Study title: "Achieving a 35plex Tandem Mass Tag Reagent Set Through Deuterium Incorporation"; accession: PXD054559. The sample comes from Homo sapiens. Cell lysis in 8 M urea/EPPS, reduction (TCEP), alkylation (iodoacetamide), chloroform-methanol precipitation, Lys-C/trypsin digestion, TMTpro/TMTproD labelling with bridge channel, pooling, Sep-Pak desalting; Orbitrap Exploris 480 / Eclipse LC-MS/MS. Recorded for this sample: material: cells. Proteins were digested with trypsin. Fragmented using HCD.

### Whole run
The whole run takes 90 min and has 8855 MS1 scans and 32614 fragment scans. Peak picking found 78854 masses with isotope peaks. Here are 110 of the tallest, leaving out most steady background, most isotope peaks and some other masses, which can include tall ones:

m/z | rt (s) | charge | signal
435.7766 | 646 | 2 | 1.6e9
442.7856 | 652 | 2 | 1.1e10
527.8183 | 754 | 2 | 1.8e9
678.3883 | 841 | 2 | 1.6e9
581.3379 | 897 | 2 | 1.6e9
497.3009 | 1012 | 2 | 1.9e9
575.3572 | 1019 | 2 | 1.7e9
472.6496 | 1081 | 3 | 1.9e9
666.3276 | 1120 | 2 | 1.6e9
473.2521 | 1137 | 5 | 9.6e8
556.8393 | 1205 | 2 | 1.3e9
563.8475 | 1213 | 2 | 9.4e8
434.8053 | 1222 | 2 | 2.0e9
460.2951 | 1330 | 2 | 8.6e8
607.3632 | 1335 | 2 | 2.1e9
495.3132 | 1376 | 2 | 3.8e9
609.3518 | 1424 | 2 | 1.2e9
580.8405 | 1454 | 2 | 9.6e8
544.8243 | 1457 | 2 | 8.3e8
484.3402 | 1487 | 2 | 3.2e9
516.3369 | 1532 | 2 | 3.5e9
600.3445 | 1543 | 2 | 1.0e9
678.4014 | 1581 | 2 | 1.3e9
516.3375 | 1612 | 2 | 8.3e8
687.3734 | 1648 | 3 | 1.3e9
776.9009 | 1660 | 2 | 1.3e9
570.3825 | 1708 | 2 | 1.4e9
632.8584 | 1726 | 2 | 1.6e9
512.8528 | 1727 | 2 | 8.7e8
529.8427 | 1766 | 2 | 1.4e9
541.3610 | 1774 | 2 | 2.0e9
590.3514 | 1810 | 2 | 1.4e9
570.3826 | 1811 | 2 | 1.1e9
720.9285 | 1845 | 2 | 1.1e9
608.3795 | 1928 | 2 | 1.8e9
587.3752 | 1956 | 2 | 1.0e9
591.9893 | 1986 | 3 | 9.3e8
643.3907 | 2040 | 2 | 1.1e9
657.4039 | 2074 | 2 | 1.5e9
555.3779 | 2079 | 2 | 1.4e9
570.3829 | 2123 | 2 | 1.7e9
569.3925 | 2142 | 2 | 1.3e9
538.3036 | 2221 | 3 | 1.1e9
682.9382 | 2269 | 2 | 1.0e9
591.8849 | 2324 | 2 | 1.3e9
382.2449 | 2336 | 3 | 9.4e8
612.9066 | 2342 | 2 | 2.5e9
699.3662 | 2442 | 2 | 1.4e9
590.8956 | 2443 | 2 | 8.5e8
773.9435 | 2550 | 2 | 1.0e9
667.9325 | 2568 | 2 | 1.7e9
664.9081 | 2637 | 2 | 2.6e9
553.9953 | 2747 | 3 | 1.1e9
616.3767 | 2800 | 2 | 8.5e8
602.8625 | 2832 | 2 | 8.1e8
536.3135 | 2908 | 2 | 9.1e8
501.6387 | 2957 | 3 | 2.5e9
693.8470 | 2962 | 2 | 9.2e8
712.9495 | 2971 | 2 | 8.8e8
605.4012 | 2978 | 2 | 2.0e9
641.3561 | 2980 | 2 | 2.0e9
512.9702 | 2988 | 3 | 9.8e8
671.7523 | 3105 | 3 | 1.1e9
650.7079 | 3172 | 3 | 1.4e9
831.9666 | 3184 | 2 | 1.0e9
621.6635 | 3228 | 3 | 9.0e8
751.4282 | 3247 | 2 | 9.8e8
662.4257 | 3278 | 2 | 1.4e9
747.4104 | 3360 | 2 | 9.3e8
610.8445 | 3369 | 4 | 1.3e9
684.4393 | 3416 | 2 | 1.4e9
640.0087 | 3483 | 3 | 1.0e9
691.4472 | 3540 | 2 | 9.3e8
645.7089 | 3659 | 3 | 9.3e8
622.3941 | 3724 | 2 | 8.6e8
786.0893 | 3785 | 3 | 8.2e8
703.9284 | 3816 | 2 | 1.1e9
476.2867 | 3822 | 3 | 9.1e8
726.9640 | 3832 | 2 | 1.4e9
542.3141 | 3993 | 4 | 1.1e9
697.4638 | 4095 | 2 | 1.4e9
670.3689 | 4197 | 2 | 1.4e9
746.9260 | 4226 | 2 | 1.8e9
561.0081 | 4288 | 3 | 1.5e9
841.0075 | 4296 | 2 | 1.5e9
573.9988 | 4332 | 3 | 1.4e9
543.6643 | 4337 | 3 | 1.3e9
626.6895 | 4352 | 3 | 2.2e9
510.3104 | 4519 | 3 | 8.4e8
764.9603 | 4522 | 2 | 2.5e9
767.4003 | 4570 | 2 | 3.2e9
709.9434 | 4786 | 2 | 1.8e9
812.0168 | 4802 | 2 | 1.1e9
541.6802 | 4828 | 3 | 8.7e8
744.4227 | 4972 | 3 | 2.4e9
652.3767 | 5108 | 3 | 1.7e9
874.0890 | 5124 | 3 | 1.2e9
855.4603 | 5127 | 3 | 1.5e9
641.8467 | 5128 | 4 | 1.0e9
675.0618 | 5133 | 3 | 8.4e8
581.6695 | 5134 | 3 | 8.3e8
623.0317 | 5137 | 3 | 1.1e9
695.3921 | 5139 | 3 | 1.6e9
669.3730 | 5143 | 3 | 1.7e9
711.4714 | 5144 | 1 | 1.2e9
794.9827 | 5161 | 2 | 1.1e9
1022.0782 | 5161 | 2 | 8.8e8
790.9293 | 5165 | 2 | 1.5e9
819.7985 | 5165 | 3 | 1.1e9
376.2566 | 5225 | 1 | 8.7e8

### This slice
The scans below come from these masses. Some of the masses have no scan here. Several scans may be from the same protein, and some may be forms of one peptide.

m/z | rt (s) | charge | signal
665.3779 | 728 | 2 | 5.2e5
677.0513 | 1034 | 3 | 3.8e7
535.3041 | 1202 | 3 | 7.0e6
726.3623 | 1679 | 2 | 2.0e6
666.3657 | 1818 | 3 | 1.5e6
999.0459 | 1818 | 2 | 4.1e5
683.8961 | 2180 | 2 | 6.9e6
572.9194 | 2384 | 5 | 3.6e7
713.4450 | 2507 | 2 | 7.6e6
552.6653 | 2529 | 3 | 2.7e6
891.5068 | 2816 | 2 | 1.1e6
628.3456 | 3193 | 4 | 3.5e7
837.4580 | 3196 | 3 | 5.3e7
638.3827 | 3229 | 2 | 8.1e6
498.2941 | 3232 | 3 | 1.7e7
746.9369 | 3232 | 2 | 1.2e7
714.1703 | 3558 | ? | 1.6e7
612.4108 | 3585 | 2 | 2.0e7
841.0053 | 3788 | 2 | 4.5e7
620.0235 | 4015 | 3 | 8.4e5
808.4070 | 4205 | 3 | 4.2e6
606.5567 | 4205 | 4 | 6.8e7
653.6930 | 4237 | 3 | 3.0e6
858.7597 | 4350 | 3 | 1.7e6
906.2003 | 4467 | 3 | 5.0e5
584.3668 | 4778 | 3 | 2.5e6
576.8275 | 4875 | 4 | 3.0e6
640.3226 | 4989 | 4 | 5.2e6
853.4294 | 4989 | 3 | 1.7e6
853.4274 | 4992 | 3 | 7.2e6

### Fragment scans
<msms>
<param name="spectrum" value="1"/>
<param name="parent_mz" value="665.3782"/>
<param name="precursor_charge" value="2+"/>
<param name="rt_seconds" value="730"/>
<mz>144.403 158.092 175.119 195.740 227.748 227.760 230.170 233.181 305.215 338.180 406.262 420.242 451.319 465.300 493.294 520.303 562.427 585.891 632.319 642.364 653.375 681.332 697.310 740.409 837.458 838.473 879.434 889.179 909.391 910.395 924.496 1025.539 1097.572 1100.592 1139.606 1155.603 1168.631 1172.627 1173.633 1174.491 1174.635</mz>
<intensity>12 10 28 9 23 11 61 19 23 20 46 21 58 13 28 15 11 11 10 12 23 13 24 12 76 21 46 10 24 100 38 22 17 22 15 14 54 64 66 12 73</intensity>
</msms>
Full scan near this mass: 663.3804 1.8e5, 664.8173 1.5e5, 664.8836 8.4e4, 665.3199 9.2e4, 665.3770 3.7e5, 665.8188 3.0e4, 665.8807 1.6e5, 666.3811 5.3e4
Fragment ions:
y5 837.458
y1 451.319
b1 406.262
b6 879.434
y6 924.496
b2 493.294
y3 653.375
intact tag 305.215
a2 465.300
y4 740.409
Proposed sequence: (tmtpro)-TSPSSDK(tmtpro) [fairly confident, 95%]
From: Vitamin K-dependent gamma-carboxylase (GGCX, P38435)

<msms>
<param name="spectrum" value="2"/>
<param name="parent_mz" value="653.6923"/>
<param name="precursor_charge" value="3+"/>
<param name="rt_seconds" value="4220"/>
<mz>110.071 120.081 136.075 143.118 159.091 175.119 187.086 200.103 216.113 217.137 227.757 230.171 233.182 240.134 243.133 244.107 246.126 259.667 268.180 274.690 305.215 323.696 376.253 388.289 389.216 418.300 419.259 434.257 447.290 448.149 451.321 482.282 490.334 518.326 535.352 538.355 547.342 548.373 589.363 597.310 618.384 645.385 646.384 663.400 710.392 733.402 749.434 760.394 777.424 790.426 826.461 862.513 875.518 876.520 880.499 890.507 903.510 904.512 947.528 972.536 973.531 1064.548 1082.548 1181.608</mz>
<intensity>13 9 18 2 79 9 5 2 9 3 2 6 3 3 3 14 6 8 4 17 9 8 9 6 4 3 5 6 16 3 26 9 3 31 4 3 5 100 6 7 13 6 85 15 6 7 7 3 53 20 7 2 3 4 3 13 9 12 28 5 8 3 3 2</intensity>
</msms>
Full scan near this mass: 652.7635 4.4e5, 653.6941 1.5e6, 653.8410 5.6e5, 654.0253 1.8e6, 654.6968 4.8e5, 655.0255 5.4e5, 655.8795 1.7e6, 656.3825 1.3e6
Fragment ions:
y2 548.373
b4 646.384
Imm-W 159.091
b5 777.424
b3 518.326
b7 947.528
y1 451.321
Imm-Y 136.075
y2^2+ 274.690
b2 447.290
y3 663.400
internal GW 244.107
b6 890.507
b1 376.253
internal GW-CO 216.113
intact tag 305.215
a5 749.434
y4 826.461
y3-H2O 645.385
a3 490.334
b5-NH3 760.394
internal AQ 200.103
a6 862.513
Proposed sequence: (tmtpro)-AAAQMIGWYDPK(tmtpro) [confident, 99%]
From: Arginine--tRNA ligase, cytoplasmic (RARS1, P54136)

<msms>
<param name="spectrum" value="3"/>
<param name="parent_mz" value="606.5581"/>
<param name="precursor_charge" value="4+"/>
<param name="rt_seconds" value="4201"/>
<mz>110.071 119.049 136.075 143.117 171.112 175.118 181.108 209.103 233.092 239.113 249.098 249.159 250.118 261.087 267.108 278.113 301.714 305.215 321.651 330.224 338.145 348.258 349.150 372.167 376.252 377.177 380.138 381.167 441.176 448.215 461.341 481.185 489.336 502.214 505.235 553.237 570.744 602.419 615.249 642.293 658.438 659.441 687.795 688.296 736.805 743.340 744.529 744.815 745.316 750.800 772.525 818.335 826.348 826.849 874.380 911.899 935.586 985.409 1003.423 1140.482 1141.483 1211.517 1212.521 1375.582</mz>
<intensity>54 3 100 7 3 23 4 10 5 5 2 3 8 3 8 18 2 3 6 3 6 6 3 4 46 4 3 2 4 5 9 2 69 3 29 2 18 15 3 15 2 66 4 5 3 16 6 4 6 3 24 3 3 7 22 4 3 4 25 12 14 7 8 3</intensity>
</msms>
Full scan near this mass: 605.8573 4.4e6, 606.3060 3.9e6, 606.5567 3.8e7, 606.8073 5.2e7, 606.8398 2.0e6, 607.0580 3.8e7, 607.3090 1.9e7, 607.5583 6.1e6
Fragment ions:
Imm-Y 136.075
b2 489.336
b4 659.441
Imm-H 110.071
b1 376.252
y5 505.235
y9 1003.423
b5 772.525
y1 175.118
y8 874.380
y10^2+ 570.744
internal YN 278.113
y7 743.340
y6 642.293
b3 602.419
y10 M+1 1141.483
y10 1140.482
internal AH 209.103
a2 461.341
internal YN-CO 250.118
internal HE 267.108
y11 M+1 1212.521
internal IG-CO 143.117
y11 1211.517
a1 348.258
y13^2+ M+1 745.316
a5 744.529
internal AHE 338.145
y6^2+ 321.651
y4 448.215
y12^2+ M+1 688.296
internal TH 239.113
y13^2+ 744.815
y9-H2O 985.409
y3 377.177
internal YAH 372.167
internal YNY 441.176
y12^2+ 687.795
internal AH-CO 181.108
internal NYA 349.150
y9^2+ 502.214
b6 935.586
y14^2+ 826.348
intact tag 305.215
internal IG 171.112
internal HE-H2O 249.098
Proposed sequence: (tmtpro)-AIIGLYNYAHEMTHGASDR [confident, 99%]
From: Nck-associated protein 1 (NCKAP1, Q9Y2A7)

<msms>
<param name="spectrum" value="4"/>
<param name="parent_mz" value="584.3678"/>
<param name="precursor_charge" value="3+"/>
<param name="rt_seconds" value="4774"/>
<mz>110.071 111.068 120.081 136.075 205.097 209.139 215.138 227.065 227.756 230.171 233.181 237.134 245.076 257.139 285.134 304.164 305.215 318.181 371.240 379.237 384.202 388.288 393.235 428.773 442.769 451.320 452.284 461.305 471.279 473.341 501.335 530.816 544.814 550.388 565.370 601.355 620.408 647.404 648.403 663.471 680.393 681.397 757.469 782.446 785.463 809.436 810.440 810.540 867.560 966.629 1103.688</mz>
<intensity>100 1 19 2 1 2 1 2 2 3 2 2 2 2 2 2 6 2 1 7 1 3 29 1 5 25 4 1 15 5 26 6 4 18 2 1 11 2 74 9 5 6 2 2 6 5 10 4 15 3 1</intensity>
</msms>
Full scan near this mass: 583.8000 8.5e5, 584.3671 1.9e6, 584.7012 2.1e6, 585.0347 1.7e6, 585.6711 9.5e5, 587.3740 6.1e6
Fragment ions:
Imm-H 110.071
b3 648.403
b4^2+ 393.235
b2 501.335
y1 451.320
Imm-F 120.081
y2 550.388
b6^2+ 471.279
y5 867.560
a3 620.408
y3 663.471
intact tag 305.215
b4 785.463
a2 473.341
b5^2+ 442.769
b7^2+ 544.814
y4 810.540
y6 966.629
internal HV-CO 209.139
a4 757.469
internal VGF 304.164
internal FH-CO 257.139
internal GFL 318.181
internal HV 237.134
internal FH 285.134
internal GF 205.097
b8^2+ 601.355
y7 1103.688
internal VFH 384.202
Proposed sequence: (tmtpro)-PVFHVGFLVK(tmtpro) [confident, 99%]
From: DNA-directed RNA polymerase II subunit RPB1 (POLR2A, P24928)

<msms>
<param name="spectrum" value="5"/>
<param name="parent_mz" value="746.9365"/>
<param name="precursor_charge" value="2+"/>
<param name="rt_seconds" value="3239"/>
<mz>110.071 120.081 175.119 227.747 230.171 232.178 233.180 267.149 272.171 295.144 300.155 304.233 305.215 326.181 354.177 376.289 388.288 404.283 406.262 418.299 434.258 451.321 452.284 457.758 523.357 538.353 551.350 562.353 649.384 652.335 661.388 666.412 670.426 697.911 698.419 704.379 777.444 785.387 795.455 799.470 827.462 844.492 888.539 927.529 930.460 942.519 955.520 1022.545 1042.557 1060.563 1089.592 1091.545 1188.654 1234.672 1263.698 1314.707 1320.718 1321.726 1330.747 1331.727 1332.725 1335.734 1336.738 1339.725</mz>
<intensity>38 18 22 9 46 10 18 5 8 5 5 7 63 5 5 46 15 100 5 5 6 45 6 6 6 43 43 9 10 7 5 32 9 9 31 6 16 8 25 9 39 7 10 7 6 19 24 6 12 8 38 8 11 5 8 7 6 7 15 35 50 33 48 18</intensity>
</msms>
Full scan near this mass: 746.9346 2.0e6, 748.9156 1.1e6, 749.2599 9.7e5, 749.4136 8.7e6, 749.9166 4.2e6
Fragment ions:
b1 404.283
intact tag 305.215
a1 376.289
y1 451.321
y2 538.353
b2 551.350
b4 827.462
y6 1089.592
y3 666.412
b3 698.419
y4 795.455
b5 955.520
y5 942.519
Imm-F 120.081
y4-H2O 777.444
b6 1042.557
y3-NH3 649.384
a3 670.426
a4 799.470
a5 927.529
a2 523.357
internal FF-CO 267.149
internal FF 295.144
Proposed sequence: (tmtpro)-VFFEQSK(tmtpro) [confident, 99%]
From: DNA ligase 3 (LIG3, P49916)

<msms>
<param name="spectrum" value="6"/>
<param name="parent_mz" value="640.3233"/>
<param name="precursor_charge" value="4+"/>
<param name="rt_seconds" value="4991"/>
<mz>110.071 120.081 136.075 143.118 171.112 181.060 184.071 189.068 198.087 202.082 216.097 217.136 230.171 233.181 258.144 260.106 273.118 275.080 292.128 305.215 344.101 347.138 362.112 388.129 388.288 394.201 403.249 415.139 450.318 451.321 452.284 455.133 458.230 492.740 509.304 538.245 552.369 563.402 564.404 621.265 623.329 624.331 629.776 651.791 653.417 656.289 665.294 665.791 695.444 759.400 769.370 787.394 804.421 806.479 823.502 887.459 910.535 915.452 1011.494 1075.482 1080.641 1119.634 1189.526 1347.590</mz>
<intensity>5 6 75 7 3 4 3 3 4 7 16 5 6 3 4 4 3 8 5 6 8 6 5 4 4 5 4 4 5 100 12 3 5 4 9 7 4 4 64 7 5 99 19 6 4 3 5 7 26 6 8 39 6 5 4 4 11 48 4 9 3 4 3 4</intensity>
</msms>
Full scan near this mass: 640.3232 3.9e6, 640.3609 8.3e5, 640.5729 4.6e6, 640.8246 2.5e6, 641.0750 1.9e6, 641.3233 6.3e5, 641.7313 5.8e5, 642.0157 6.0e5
Fragment ions:
y1 451.321
b3 624.331
Imm-Y 136.075
y2 564.404
b5 915.452
b4 787.394
y3 695.444
internal SQ 216.097
b1 452.284
y5 910.535
b6 1075.482
b2 509.304
internal C(cam)NS-H2O 344.101
internal C(cam)N 275.080
internal GI-CO 143.118
internal NS 202.082
intact tag 305.215
internal SQM 347.138
Imm-F 120.081
a4 759.400
internal YQ 292.128
internal C(cam)NS 362.112
y4-NH3 806.479
a5 887.459
b9 1347.590
internal QM 260.106
internal GIS 258.144
internal SQ-H2O 198.087
y4 823.502
internal GI 171.112
internal NSA 273.118
internal MG 189.068
internal NS-H2O 184.071
y7 1080.641
b7 1189.526
Proposed sequence: (tmtpro)-FGDYQC(cam)NSAMGISQMLK(tmtpro) [confident, 99%]
From: Arginine--tRNA ligase, cytoplasmic (RARS1, P54136)

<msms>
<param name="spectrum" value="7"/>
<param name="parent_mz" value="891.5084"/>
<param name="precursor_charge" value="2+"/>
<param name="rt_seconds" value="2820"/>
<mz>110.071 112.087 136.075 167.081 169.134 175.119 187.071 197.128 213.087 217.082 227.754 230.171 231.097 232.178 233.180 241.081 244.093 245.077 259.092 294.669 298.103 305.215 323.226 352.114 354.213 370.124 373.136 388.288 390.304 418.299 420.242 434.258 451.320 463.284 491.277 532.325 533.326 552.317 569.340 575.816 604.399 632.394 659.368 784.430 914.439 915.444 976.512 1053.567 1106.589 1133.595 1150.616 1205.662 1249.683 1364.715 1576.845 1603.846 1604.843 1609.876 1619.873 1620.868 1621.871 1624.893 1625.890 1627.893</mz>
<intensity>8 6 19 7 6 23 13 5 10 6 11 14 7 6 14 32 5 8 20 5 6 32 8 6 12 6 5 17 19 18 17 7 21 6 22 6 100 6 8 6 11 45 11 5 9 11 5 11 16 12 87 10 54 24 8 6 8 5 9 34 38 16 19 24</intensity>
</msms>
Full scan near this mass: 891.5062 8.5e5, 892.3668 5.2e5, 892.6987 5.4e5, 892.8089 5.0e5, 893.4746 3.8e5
Fragment ions:
b2 533.326
y11 1150.616
y12 1249.683
b3 632.394
intact tag 305.215
y13 1364.715
y1 175.119
a1 390.304
b1 418.299
y3-NH3 354.213
y11-NH3 1133.595
y10 1053.567
a3 604.399
y5 569.340
Imm-R-NH3 112.087
internal VP-CO 169.134
y11^2+ 575.816
y5-NH3 552.317
y7 784.430
internal VP 197.128
Proposed sequence: (tmtpro)-IDVPPTANTPTPVR [confident, 99%]
From: Arf-GAP with GTPase, ANK repeat and PH domain-containing protein 1 (AGAP1, Q9UPQ3)

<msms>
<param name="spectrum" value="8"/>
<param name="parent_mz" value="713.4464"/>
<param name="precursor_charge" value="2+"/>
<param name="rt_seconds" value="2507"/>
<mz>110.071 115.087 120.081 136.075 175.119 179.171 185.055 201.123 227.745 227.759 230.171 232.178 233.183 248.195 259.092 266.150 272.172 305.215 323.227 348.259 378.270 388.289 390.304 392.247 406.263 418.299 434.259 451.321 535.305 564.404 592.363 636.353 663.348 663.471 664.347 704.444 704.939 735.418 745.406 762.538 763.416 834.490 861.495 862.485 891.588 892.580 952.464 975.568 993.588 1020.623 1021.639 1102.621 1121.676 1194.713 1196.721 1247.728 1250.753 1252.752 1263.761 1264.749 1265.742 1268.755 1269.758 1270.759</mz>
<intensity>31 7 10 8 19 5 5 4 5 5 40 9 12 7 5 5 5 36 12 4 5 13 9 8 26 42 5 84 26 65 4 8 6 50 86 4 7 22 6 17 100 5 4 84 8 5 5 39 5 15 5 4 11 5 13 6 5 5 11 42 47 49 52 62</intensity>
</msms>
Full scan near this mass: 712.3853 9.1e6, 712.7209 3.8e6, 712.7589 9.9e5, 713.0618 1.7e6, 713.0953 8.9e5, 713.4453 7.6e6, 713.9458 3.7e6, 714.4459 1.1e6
Fragment ions:
b4 763.416
b3 664.347
y1 451.321
b5 862.485
y2 564.404
y3 663.471
b6 975.568
intact tag 305.215
b1 406.263
b2 535.305
a4 735.418
y4 762.538
y6 1020.623
a3 636.353
y5 891.588
precursor-NH3^2+ 704.939
b4-H2O 745.406
a5 834.490
internal EE 259.092
a1 378.270
precursor-H2O^2+ 704.444
Proposed sequence: (tmtpro)-TEEVVLK(tmtpro) [confident, 99%]
From: MAX gene-associated protein (MGA, Q8IWI9) (or a close relative)

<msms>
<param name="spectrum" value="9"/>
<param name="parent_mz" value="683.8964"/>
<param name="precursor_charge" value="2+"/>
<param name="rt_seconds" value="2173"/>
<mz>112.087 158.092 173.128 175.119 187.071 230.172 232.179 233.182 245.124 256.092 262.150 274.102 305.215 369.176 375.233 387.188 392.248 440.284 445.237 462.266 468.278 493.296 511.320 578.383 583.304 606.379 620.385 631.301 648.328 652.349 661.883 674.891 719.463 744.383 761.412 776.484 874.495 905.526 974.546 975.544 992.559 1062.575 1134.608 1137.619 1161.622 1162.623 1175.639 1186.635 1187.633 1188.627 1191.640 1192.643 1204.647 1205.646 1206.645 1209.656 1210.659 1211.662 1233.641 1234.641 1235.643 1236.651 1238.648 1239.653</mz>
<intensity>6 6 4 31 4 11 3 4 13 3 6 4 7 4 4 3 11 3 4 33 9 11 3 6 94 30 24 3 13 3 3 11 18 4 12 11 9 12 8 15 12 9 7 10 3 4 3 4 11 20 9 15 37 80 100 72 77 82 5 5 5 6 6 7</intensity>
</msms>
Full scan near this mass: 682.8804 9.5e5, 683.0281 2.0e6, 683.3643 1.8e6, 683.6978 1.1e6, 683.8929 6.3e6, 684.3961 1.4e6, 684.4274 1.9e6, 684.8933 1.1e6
Fragment ions:
y4 462.266
y1 175.119
b3 606.379
b4 719.463
y9 975.544
y6 648.328
y2-NH3 245.124
b6 905.526
y7 761.412
b7 992.559
b5 776.484
precursor-H2O^2+ 674.891
b1 392.248
b2 493.296
y8 874.495
b7-H2O 974.546
intact tag 305.215
y1-NH3 158.092
y2 262.150
a3 578.383
Imm-R-NH3 112.087
internal GES 274.102
y4-NH3 445.237
y3 375.233
y7-NH3 744.383
internal GES-H2O 256.092
y6-NH3 631.301
internal IGES 387.188
Proposed sequence: (tmtpro)-STIIGESISR [confident, 99%]
From: Arginine--tRNA ligase, cytoplasmic (RARS1, P54136)

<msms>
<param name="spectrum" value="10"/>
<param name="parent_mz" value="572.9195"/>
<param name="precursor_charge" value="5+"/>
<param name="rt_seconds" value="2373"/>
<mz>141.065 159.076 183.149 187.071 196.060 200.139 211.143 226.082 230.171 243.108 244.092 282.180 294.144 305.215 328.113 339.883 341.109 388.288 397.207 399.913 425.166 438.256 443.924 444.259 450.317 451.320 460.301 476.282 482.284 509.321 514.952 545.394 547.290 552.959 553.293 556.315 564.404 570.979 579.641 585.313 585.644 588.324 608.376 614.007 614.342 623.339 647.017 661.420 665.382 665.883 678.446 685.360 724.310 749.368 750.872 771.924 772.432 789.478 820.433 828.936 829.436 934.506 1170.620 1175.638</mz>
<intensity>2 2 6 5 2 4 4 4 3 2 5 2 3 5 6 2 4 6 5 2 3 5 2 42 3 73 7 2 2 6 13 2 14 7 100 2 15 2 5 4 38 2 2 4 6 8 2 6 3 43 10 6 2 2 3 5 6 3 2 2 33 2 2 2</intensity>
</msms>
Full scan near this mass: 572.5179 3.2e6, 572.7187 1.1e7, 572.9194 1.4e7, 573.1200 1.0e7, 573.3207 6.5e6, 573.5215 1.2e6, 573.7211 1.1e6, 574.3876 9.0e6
Fragment ions: none made
Proposed sequence: none found

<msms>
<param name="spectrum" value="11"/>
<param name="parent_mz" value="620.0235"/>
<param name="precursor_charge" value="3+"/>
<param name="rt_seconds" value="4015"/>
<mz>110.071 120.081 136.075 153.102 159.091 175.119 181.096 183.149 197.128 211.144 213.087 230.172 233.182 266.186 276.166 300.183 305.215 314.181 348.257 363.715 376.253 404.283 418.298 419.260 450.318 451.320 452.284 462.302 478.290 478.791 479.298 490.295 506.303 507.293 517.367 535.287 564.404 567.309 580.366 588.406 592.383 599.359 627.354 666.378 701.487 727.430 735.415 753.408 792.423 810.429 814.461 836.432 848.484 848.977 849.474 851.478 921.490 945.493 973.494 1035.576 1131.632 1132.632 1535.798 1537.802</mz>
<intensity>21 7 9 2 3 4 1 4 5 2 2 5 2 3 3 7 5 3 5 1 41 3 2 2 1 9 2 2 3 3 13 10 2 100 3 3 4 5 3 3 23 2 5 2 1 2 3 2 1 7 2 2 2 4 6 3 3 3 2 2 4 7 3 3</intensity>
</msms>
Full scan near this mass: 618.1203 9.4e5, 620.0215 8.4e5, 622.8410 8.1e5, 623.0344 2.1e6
Fragment ions:
Imm-H 110.071
b2 490.295
Imm-Y 136.075
y9 M+1 1132.632
intact tag 305.215
b3 627.354
y9 1131.632
y1 175.119
Imm-W 159.091
b3^2+ 314.181
y7 921.490
y6 735.415
b1 419.260
a3 599.359
a2 462.302
b4^2+ 363.715
Proposed sequence: (tmtpro)-NAHVPLWNYAVLR via the M+1 peak [tentative, 55%]
From: Vitamin K-dependent gamma-carboxylase (GGCX, P38435), if the peptide is right

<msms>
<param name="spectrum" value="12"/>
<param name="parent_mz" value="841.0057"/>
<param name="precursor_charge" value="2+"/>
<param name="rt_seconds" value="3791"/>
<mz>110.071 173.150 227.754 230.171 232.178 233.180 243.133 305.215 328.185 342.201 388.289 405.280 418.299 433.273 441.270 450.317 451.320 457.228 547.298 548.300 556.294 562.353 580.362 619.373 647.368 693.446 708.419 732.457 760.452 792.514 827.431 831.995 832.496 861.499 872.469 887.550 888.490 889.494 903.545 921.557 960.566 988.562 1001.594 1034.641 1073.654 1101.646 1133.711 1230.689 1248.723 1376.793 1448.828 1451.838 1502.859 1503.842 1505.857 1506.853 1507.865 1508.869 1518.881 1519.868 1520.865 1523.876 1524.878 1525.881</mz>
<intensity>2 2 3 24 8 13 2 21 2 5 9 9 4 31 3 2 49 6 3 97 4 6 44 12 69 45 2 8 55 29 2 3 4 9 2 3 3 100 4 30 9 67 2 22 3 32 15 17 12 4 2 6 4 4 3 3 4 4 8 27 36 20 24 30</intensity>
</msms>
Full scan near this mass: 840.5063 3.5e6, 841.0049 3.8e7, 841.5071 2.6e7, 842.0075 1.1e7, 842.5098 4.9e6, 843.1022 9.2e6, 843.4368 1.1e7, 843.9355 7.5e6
Fragment ions:
b5 889.494
b2 548.300
b3 647.368
b6 988.562
b4 760.452
y1 451.320
y3 693.446
y2 580.362
b7 1101.646
b1 433.273
y5 921.557
y4 792.514
y6 1034.641
intact tag 305.215
b8 1230.689
y7 1133.711
a3 619.373
a5 861.499
a1 405.280
a6 960.566
a4 732.457
internal DVIE 457.228
y2-H2O 562.353
internal VIE 342.201
y5-H2O 903.545
precursor-NH3^2+ 832.496
precursor-H2O^2+ 831.995
internal VIEV 441.270
a7 1073.654
b5-NH3 872.469
internal IE 243.133
internal DVI 328.185
Proposed sequence: (tmtpro)-QDVIEVIEK(tmtpro) [confident, 99%]
From: DNA-directed RNA polymerase II subunit RPB1 (POLR2A, P24928)

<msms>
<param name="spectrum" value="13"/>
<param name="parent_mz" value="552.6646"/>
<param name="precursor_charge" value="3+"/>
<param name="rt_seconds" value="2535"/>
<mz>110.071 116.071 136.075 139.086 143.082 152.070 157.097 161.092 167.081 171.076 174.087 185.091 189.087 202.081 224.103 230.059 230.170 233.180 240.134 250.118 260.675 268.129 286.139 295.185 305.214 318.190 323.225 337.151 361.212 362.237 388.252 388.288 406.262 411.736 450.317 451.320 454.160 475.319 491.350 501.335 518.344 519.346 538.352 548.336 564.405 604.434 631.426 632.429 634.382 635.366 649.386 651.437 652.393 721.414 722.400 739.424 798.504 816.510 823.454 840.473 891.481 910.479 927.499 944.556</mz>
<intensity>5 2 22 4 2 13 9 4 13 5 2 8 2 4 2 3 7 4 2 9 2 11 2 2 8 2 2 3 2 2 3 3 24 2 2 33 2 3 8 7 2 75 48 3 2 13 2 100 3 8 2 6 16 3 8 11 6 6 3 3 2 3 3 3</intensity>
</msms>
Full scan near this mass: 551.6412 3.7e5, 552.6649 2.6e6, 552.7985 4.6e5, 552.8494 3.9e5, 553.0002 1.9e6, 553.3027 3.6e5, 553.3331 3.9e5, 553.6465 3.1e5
Fragment ions:
b3 632.429
b2 519.346
y2 538.352
y1 451.320
b1 406.262
y3 652.393
internal PS-H2O 167.081
a3 604.434
internal PST-H2O 268.129
y4 739.424
internal PS-CO 157.097
y3-NH3 635.366
a2 491.350
internal PS 185.091
intact tag 305.214
y4-NH3 722.400
b2-H2O 501.335
b5 816.510
b5-H2O 798.504
internal ST-H2O 171.076
internal SN 202.081
internal ST-CO 161.092
y6-NH3 910.479
y4-H2O 721.414
y5 840.473
y3-H2O 634.382
y6 927.499
y5-NH3 823.454
internal ST 189.087
y3-NH3^2+ 318.190
internal SN-CO 174.087
y2-H2O^2+ 260.675
internal PST 286.139
y4-H2O^2+ 361.212
y5-H2O^2+ 411.736
Proposed sequence: (tmtpro)-TLLPSTSNSK(tmtpro) [confident, 99%]
From: MAX gene-associated protein (MGA, Q8IWI9)

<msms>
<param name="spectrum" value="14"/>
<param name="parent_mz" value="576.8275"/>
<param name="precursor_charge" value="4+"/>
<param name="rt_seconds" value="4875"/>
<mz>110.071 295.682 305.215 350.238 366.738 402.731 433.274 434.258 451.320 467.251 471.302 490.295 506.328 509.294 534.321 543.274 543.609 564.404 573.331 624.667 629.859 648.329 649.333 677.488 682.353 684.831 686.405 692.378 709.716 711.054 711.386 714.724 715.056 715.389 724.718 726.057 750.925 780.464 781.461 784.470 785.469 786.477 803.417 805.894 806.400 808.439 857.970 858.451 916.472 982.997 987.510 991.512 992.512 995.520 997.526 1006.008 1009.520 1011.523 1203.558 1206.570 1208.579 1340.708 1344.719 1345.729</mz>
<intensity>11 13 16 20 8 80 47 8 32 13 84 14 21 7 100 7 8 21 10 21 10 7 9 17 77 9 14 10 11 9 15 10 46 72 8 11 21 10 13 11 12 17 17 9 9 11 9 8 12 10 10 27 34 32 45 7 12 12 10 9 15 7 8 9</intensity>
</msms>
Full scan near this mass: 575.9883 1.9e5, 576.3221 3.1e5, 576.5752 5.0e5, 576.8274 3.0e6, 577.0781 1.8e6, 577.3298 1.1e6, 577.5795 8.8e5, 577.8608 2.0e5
Fragment ions:
y5^2+ 471.302
b4^2+ 402.731
b9^2+ 682.353
y1 451.320
y10^2+ 750.925
y2 564.404
y3 677.488
intact tag 305.215
y9^2+ 686.405
b2^2+ 295.682
b5^2+ 467.251
b5-NH3 916.472
y11^2+ 808.439
b2-NH3 573.331
y8^2+ 629.859
b11-NH3^2+ M+1 806.400
y12^2+ 857.970
b11-NH3^2+ 805.894
b1 434.258
Proposed sequence: (tmtpro)-ERVDELTTDLEILK(tmtpro) + a sodium ion in place of a proton (+21.982 Da) (site open) [fairly confident, 90%]
From: Dynactin subunit 1 (DCTN1, Q14203)

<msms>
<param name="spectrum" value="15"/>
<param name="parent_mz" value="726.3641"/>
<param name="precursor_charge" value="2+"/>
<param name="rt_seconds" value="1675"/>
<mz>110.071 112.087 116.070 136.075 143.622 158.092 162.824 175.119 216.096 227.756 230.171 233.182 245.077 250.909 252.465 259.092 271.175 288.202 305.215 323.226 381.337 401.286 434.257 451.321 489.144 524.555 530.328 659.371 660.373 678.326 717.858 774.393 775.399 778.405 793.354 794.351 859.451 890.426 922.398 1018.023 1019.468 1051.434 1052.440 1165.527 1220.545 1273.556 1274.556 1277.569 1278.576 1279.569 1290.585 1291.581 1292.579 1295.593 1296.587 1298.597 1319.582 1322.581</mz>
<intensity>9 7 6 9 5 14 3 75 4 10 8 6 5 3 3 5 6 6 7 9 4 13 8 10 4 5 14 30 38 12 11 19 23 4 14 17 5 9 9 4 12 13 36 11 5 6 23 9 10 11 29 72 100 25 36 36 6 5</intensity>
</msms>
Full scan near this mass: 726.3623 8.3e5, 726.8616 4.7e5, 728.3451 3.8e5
Fragment ions:
y1 175.119
y5 659.371
y6 774.393
b4 793.354
y4 530.328
y1-NH3 158.092
y3 401.286
b6 1051.434
b3 678.326
b5 922.398
b1 434.257
intact tag 305.215
Imm-R-NH3 112.087
y2-NH3 271.175
y2 288.202
internal EDDE 489.144
Proposed sequence: (tmtpro)-EEDDEELLR [confident, 99%]
From: Actin-binding LIM protein 1 (ABLIM1, O14639)

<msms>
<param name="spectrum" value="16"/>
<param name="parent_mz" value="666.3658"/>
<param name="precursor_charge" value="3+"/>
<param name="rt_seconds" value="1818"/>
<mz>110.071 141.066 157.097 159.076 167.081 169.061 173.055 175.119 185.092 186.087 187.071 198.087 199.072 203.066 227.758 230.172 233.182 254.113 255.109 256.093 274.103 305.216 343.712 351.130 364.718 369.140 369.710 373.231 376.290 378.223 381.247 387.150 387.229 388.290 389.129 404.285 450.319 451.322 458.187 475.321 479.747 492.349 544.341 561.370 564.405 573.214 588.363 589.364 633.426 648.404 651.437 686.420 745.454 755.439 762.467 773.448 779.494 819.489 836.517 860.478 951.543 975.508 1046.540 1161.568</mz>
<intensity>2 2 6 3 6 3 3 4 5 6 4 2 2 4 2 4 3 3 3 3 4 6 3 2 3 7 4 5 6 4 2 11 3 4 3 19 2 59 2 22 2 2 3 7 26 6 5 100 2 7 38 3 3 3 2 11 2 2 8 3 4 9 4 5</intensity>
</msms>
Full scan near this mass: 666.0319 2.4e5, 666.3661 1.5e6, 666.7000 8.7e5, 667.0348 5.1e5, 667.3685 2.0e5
Fragment ions:
b3 589.364
y1 451.322
y3 651.437
y2 564.405
b2 475.321
b1 404.285
b5 773.448
internal PSSD 387.150
b7 975.508
y5 836.517
a3 561.370
intact tag 305.216
internal AN 186.087
internal PSSDAD 573.214
internal PS-CO 157.097
a1 376.290
internal PS-H2O 167.081
b9 1161.568
internal PS 185.092
internal DA 187.071
b8 1046.540
y6 951.543
internal SD 203.066
internal SDA 274.103
b6 860.478
internal DA-CO 159.076
internal DG 173.055
b5-H2O 755.439
a5 745.454
internal SDAD 389.129
internal SDA-H2O 256.093
b4 686.420
y5-NH3 819.489
y3-H2O 633.426
y4-H2O^2+ 381.247
internal PSSDA 458.187
y4-NH3 762.467
y4 779.494
Proposed sequence: (tmtpro)-VANPSSDADGQSLK(tmtpro) [confident, 99%]
From: MAX gene-associated protein (MGA, Q8IWI9)

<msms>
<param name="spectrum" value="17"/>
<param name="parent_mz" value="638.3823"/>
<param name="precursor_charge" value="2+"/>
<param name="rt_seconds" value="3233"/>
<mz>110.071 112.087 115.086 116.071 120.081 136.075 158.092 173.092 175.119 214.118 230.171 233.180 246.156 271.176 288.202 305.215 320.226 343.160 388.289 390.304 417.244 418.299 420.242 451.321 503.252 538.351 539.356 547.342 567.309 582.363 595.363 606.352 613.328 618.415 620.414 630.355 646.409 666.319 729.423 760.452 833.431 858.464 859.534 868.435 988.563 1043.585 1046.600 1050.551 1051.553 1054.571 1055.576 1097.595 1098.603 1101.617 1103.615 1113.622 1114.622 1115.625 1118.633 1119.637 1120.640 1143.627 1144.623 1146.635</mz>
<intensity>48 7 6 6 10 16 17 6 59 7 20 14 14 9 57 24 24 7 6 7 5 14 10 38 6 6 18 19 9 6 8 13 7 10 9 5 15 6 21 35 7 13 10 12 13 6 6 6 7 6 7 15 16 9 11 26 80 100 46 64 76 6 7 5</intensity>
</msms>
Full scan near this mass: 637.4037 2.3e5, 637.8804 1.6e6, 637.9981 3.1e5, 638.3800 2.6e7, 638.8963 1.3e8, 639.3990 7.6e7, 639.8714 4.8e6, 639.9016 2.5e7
Fragment ions:
y1 175.119
y2 288.202
b4 760.452
intact tag 305.215
y6 729.423
b2 547.342
y1-NH3 158.092
b3 646.409
b1 418.299
y7 858.464
b6 988.563
a3 618.415
y2-NH3 271.176
Imm-R-NH3 112.087
a1 390.304
y5-NH3 613.328
internal EVN 343.160
y3 417.244
y5 630.355
Proposed sequence: (tmtpro)-IEVNVELR [confident, 99%]
From: Importin subunit alpha-1 (KPNA2, P52292)

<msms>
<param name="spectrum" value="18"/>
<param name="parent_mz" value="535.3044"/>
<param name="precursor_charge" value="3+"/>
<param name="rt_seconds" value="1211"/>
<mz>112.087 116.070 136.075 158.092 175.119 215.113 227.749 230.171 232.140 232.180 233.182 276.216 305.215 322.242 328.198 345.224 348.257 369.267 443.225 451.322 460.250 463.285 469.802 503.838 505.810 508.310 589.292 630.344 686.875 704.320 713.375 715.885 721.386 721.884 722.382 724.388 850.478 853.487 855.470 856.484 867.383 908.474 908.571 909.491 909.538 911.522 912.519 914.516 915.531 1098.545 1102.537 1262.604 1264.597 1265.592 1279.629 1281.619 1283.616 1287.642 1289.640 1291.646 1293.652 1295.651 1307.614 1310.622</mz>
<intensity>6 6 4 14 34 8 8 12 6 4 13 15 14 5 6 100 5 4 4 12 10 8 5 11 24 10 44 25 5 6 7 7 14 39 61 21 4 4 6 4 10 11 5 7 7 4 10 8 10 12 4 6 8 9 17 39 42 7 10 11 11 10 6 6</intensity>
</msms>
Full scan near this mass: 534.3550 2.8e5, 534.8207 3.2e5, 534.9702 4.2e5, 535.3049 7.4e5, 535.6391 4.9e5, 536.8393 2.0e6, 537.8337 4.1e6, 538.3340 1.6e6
Fragment ions:
y3 345.224
y5 589.292
y1 175.119
b5^2+ 630.344
intact tag 305.215
y1-NH3 158.092
y4 460.250
b3^2+ 508.310
y7 867.383
y2-NH3 215.113
y6 704.320
Imm-R-NH3 112.087
y3-NH3 328.198
y2 232.140
Imm-Y 136.075
y4-NH3 443.225
Proposed sequence: (tmtpro)-K(tmtpro)YDEDLGR [confident, 99%]
From: Spermatogenesis-associated serine-rich protein 2 (SPATS2, Q86XZ4)

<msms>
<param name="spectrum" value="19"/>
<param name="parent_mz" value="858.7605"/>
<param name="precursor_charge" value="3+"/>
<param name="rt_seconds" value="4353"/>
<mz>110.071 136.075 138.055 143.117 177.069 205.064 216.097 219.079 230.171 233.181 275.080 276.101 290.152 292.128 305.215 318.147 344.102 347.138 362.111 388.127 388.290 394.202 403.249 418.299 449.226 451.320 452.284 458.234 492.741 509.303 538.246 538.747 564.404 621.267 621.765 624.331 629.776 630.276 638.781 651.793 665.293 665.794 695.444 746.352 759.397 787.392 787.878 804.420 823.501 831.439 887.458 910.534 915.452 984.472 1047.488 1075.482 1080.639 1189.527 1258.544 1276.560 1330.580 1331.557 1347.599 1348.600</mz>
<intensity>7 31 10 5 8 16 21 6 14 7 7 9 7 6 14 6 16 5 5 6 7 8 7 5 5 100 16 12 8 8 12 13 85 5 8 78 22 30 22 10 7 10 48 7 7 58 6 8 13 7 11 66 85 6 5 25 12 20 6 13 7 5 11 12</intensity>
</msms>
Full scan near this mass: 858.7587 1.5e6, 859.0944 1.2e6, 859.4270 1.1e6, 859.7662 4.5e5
Relative to scan 6, the neutral mass is about 16.00 Da heavier. Recurring here: that scan's b7, b9, y1, y2, y3, y4, y5 and y7.
Fragment ions:
y1 451.320
b5 915.452
y2 564.404
b3 624.331
y5 910.534
b4 787.392
y3 695.444
Imm-Y 136.075
b6 1075.482
internal SQ 216.097
b7 1189.527
internal M(ox)G 205.064
internal C(cam)NS-H2O 344.102
b1 452.284
intact tag 305.215
y4 823.501
b8 1276.560
b9 M+1 1348.600
y7 1080.639
a5 887.458
b9 1347.599
internal AM(ox)G 276.101
internal M(ox)G-CO 177.069
b2 509.303
internal C(cam)N 275.080
a4 759.397
b9-NH3 1330.580
internal M(ox)GI 318.147
internal YQ 292.128
internal AM(ox) 219.079
b8-H2O 1258.544
internal C(cam)NS 362.111
internal SQM 347.138
a6 1047.488
Proposed sequence: (tmtpro)-FGDYQC(cam)NSAM(ox)GISQMLK(tmtpro) [confident, 99%]
From: Arginine--tRNA ligase, cytoplasmic (RARS1, P54136)

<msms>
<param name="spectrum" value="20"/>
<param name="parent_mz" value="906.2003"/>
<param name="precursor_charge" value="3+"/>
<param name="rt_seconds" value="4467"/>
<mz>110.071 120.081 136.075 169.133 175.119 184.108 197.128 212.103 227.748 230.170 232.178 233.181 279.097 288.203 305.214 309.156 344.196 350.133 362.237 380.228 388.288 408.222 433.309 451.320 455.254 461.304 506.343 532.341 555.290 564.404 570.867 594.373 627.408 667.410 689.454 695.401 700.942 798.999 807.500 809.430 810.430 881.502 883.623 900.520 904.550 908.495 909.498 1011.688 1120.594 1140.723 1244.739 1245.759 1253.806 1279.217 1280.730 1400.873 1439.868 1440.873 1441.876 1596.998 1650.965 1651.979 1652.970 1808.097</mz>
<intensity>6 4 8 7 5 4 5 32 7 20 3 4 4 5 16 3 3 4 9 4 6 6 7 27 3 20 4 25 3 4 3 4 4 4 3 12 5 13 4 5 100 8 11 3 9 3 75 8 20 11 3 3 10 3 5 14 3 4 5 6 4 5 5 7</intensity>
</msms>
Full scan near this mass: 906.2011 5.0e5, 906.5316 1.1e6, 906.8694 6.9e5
Fragment ions:
b5 810.430
b6 909.498
internal PN 212.103
y1 451.320
b3 532.341
b8 1120.594
b2 461.304
intact tag 305.214
y6 1400.873
y8^2+ 798.999
b4 695.401
y4 1140.723
y2 883.623
y5 1253.806
y10^2+ 904.550
b1 362.237
Imm-Y 136.075
y3 1011.688
a6 881.502
internal VP-CO 169.133
y10 1808.097
a2 433.309
y8 1596.998
internal VPNP 408.222
y6^2+ 700.942
internal VP 197.128
Imm-F 120.081
internal YD 279.097
y3^2+ 506.343
a4 667.410
internal AYD 350.133
internal PN-CO 184.108
y5^2+ 627.408
internal PNPVF 555.290
internal PVF 344.196
internal PNP 309.156
precursor-NH3^3+ 900.520
y4^2+ 570.867
Proposed sequence: (tmtpro)-GVAYDVPNPVFLEQK(tmtpro)K(tmtpro) [confident, 99%]
From: Lanosterol 14-alpha demethylase (CYP51A1, Q16850)

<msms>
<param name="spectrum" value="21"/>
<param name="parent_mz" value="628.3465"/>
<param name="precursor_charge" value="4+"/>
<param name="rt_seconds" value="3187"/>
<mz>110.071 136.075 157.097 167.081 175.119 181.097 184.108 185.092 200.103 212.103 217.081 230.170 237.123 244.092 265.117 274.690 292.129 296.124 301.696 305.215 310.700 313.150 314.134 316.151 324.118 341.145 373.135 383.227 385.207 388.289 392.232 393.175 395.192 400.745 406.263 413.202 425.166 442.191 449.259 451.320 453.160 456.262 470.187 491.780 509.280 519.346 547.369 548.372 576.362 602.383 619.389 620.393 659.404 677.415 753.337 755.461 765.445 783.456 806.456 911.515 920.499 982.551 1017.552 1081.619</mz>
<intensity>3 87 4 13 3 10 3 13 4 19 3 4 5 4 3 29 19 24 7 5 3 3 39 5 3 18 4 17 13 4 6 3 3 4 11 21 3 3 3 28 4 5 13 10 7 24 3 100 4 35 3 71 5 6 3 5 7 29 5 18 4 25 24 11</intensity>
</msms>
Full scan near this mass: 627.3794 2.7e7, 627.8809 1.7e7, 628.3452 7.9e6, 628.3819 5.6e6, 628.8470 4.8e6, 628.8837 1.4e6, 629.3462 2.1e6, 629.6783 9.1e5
Fragment ions:
y2 548.372
Imm-Y 136.075
b3 620.393
internal PSE 314.134
b3-H2O 602.383
y2^2+ 274.690
b4 783.456
y1 451.320
b6 982.551
internal PSE-H2O 296.124
b2 519.346
y6 1017.552
internal VPSE 413.202
internal YQ 292.129
internal PN 212.103
b5 911.515
internal PNE 341.145
internal PS-H2O 167.081
internal PNEE 470.187
internal PS 185.092
b1 406.263
b7 1081.619
b4-H2O 765.445
y6^2+ 509.280
y3 677.415
y3-H2O 659.404
internal SEV 316.151
y4 806.456
a4 755.461
intact tag 305.215
internal TY-CO 237.123
internal PS-CO 157.097
internal NE 244.092
y5 920.499
internal NEE 373.135
internal QA 200.103
internal SE 217.081
internal PN-CO 184.108
internal TY 265.117
internal TYQ 393.175
Proposed sequence: (tmtpro)-TITYQAVPSEVPNEEPK(tmtpro) [confident, 99%]
From: Eukaryotic translation initiation factor 2A (EIF2A, Q9BY44)

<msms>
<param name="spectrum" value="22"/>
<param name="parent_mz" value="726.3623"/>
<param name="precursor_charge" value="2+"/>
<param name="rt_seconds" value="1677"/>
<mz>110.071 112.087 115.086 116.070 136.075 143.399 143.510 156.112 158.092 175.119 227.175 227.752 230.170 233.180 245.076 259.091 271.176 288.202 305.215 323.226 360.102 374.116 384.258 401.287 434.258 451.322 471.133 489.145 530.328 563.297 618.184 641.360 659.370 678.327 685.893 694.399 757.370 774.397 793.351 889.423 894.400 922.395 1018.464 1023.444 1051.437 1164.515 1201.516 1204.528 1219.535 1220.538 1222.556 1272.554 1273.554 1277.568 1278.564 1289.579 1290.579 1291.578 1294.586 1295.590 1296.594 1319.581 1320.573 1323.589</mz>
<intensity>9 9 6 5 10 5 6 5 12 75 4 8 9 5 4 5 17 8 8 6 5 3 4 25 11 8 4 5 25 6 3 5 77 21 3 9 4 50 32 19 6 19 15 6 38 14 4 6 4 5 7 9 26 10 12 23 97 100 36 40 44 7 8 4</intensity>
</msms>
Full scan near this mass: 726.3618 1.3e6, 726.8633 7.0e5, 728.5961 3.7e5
The same precursor as scan 15 and at about the same time. Recurring here: that scan's b5, b6, y1, y2, y3, y4, y5 and y6.
Fragment ions:
y5 659.370
y1 175.119
y6 774.397
b6 1051.437
b4 793.351
y3 401.287
y4 530.328
b3 678.327
b5 922.395
y7 889.423
y2-NH3 271.176
y8 1018.464
b7 1164.515
y1-NH3 158.092
b1 434.258
Imm-R-NH3 112.087
y2 288.202
intact tag 305.215
b2 563.297
a6 1023.444
a5 894.400
internal EE 259.091
y5-H2O 641.360
internal EDDE 489.145
internal EDD 360.102
internal LL 227.175
internal ED 245.076
y6-NH3 757.370
y3-NH3 384.258
internal DEE 374.116
Proposed sequence: (tmtpro)-EEDDEELLR [confident, 99%]
From: Actin-binding LIM protein 1 (ABLIM1, O14639)

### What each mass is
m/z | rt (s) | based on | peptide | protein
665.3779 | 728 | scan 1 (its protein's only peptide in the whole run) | (tmtpro)-TSPSSDK(tmtpro) | GGCX (rests on one peptide)
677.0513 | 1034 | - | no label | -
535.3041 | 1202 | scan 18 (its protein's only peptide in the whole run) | (tmtpro)-K(tmtpro)YDEDLGR | SPATS2 (rests on one peptide)
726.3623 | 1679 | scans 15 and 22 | (tmtpro)-EEDDEELLR | ABLIM1
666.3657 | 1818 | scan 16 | (tmtpro)-VANPSSDADGQSLK(tmtpro) | MGA
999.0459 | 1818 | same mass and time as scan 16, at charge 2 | (tmtpro)-VANPSSDADGQSLK(tmtpro) | MGA
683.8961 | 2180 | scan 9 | (tmtpro)-STIIGESISR | RARS1
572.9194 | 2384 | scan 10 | no label | -
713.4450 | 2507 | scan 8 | (tmtpro)-TEEVVLK(tmtpro) | MGA (or a close relative)
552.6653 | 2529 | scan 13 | (tmtpro)-TLLPSTSNSK(tmtpro) | MGA
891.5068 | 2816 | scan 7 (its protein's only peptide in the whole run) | (tmtpro)-IDVPPTANTPTPVR | AGAP1 (rests on one peptide)
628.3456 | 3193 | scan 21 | (tmtpro)-TITYQAVPSEVPNEEPK(tmtpro) | EIF2A
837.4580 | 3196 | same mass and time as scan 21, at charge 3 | (tmtpro)-TITYQAVPSEVPNEEPK(tmtpro) | EIF2A
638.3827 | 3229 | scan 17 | (tmtpro)-IEVNVELR | KPNA2
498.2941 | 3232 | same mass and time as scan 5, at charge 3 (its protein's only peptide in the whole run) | (tmtpro)-VFFEQSK(tmtpro) | LIG3 (rests on one peptide)
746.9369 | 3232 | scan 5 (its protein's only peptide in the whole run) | (tmtpro)-VFFEQSK(tmtpro) | LIG3 (rests on one peptide)
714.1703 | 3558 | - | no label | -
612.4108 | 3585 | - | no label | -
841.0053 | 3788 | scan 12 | (tmtpro)-QDVIEVIEK(tmtpro) | POLR2A
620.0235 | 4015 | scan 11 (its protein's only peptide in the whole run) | (tmtpro)-NAHVPLWNYAVLR via the M+1 peak (uncertain) | GGCX, if the peptide is right (rests on one peptide)
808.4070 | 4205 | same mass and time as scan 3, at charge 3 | (tmtpro)-AIIGLYNYAHEMTHGASDR | NCKAP1
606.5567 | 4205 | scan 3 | (tmtpro)-AIIGLYNYAHEMTHGASDR | NCKAP1
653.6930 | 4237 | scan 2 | (tmtpro)-AAAQMIGWYDPK(tmtpro) | RARS1
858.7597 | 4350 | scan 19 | (tmtpro)-FGDYQC(cam)NSAM(ox)GISQMLK(tmtpro) | RARS1
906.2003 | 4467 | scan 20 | (tmtpro)-GVAYDVPNPVFLEQK(tmtpro)K(tmtpro) | CYP51A1
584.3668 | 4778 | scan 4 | (tmtpro)-PVFHVGFLVK(tmtpro) | POLR2A
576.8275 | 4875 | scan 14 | (tmtpro)-ERVDELTTDLEILK(tmtpro), carrying a sodium ion in place of a proton (+21.982 Da) at an undetermined site | DCTN1
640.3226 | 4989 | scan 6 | (tmtpro)-FGDYQC(cam)NSAMGISQMLK(tmtpro) | RARS1
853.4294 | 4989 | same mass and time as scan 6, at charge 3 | (tmtpro)-FGDYQC(cam)NSAMGISQMLK(tmtpro) | RARS1
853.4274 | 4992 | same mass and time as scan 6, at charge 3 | (tmtpro)-FGDYQC(cam)NSAMGISQMLK(tmtpro) | RARS1

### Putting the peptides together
- Scans 2, 6, 9 and 19: 3 peptides of Arginine--tRNA ligase, cytoplasmic (RARS1, P54136). These scans cover residues 110-126, 214-223 and 421-432 of its 660 residues.
- Scans 4 and 12: 2 peptides of DNA-directed RNA polymerase II subunit RPB1 (POLR2A, P24928). These scans cover residues 93-102 and 711-719 of its 1970 residues.
- Scans 8, 13 and 16: 3 peptides of MAX gene-associated protein (MGA, Q8IWI9). These scans cover residues 1493-1502, 2506-2512 and 2996-3009 of its 3065 residues. 1 of the peptides could also come from a close relative.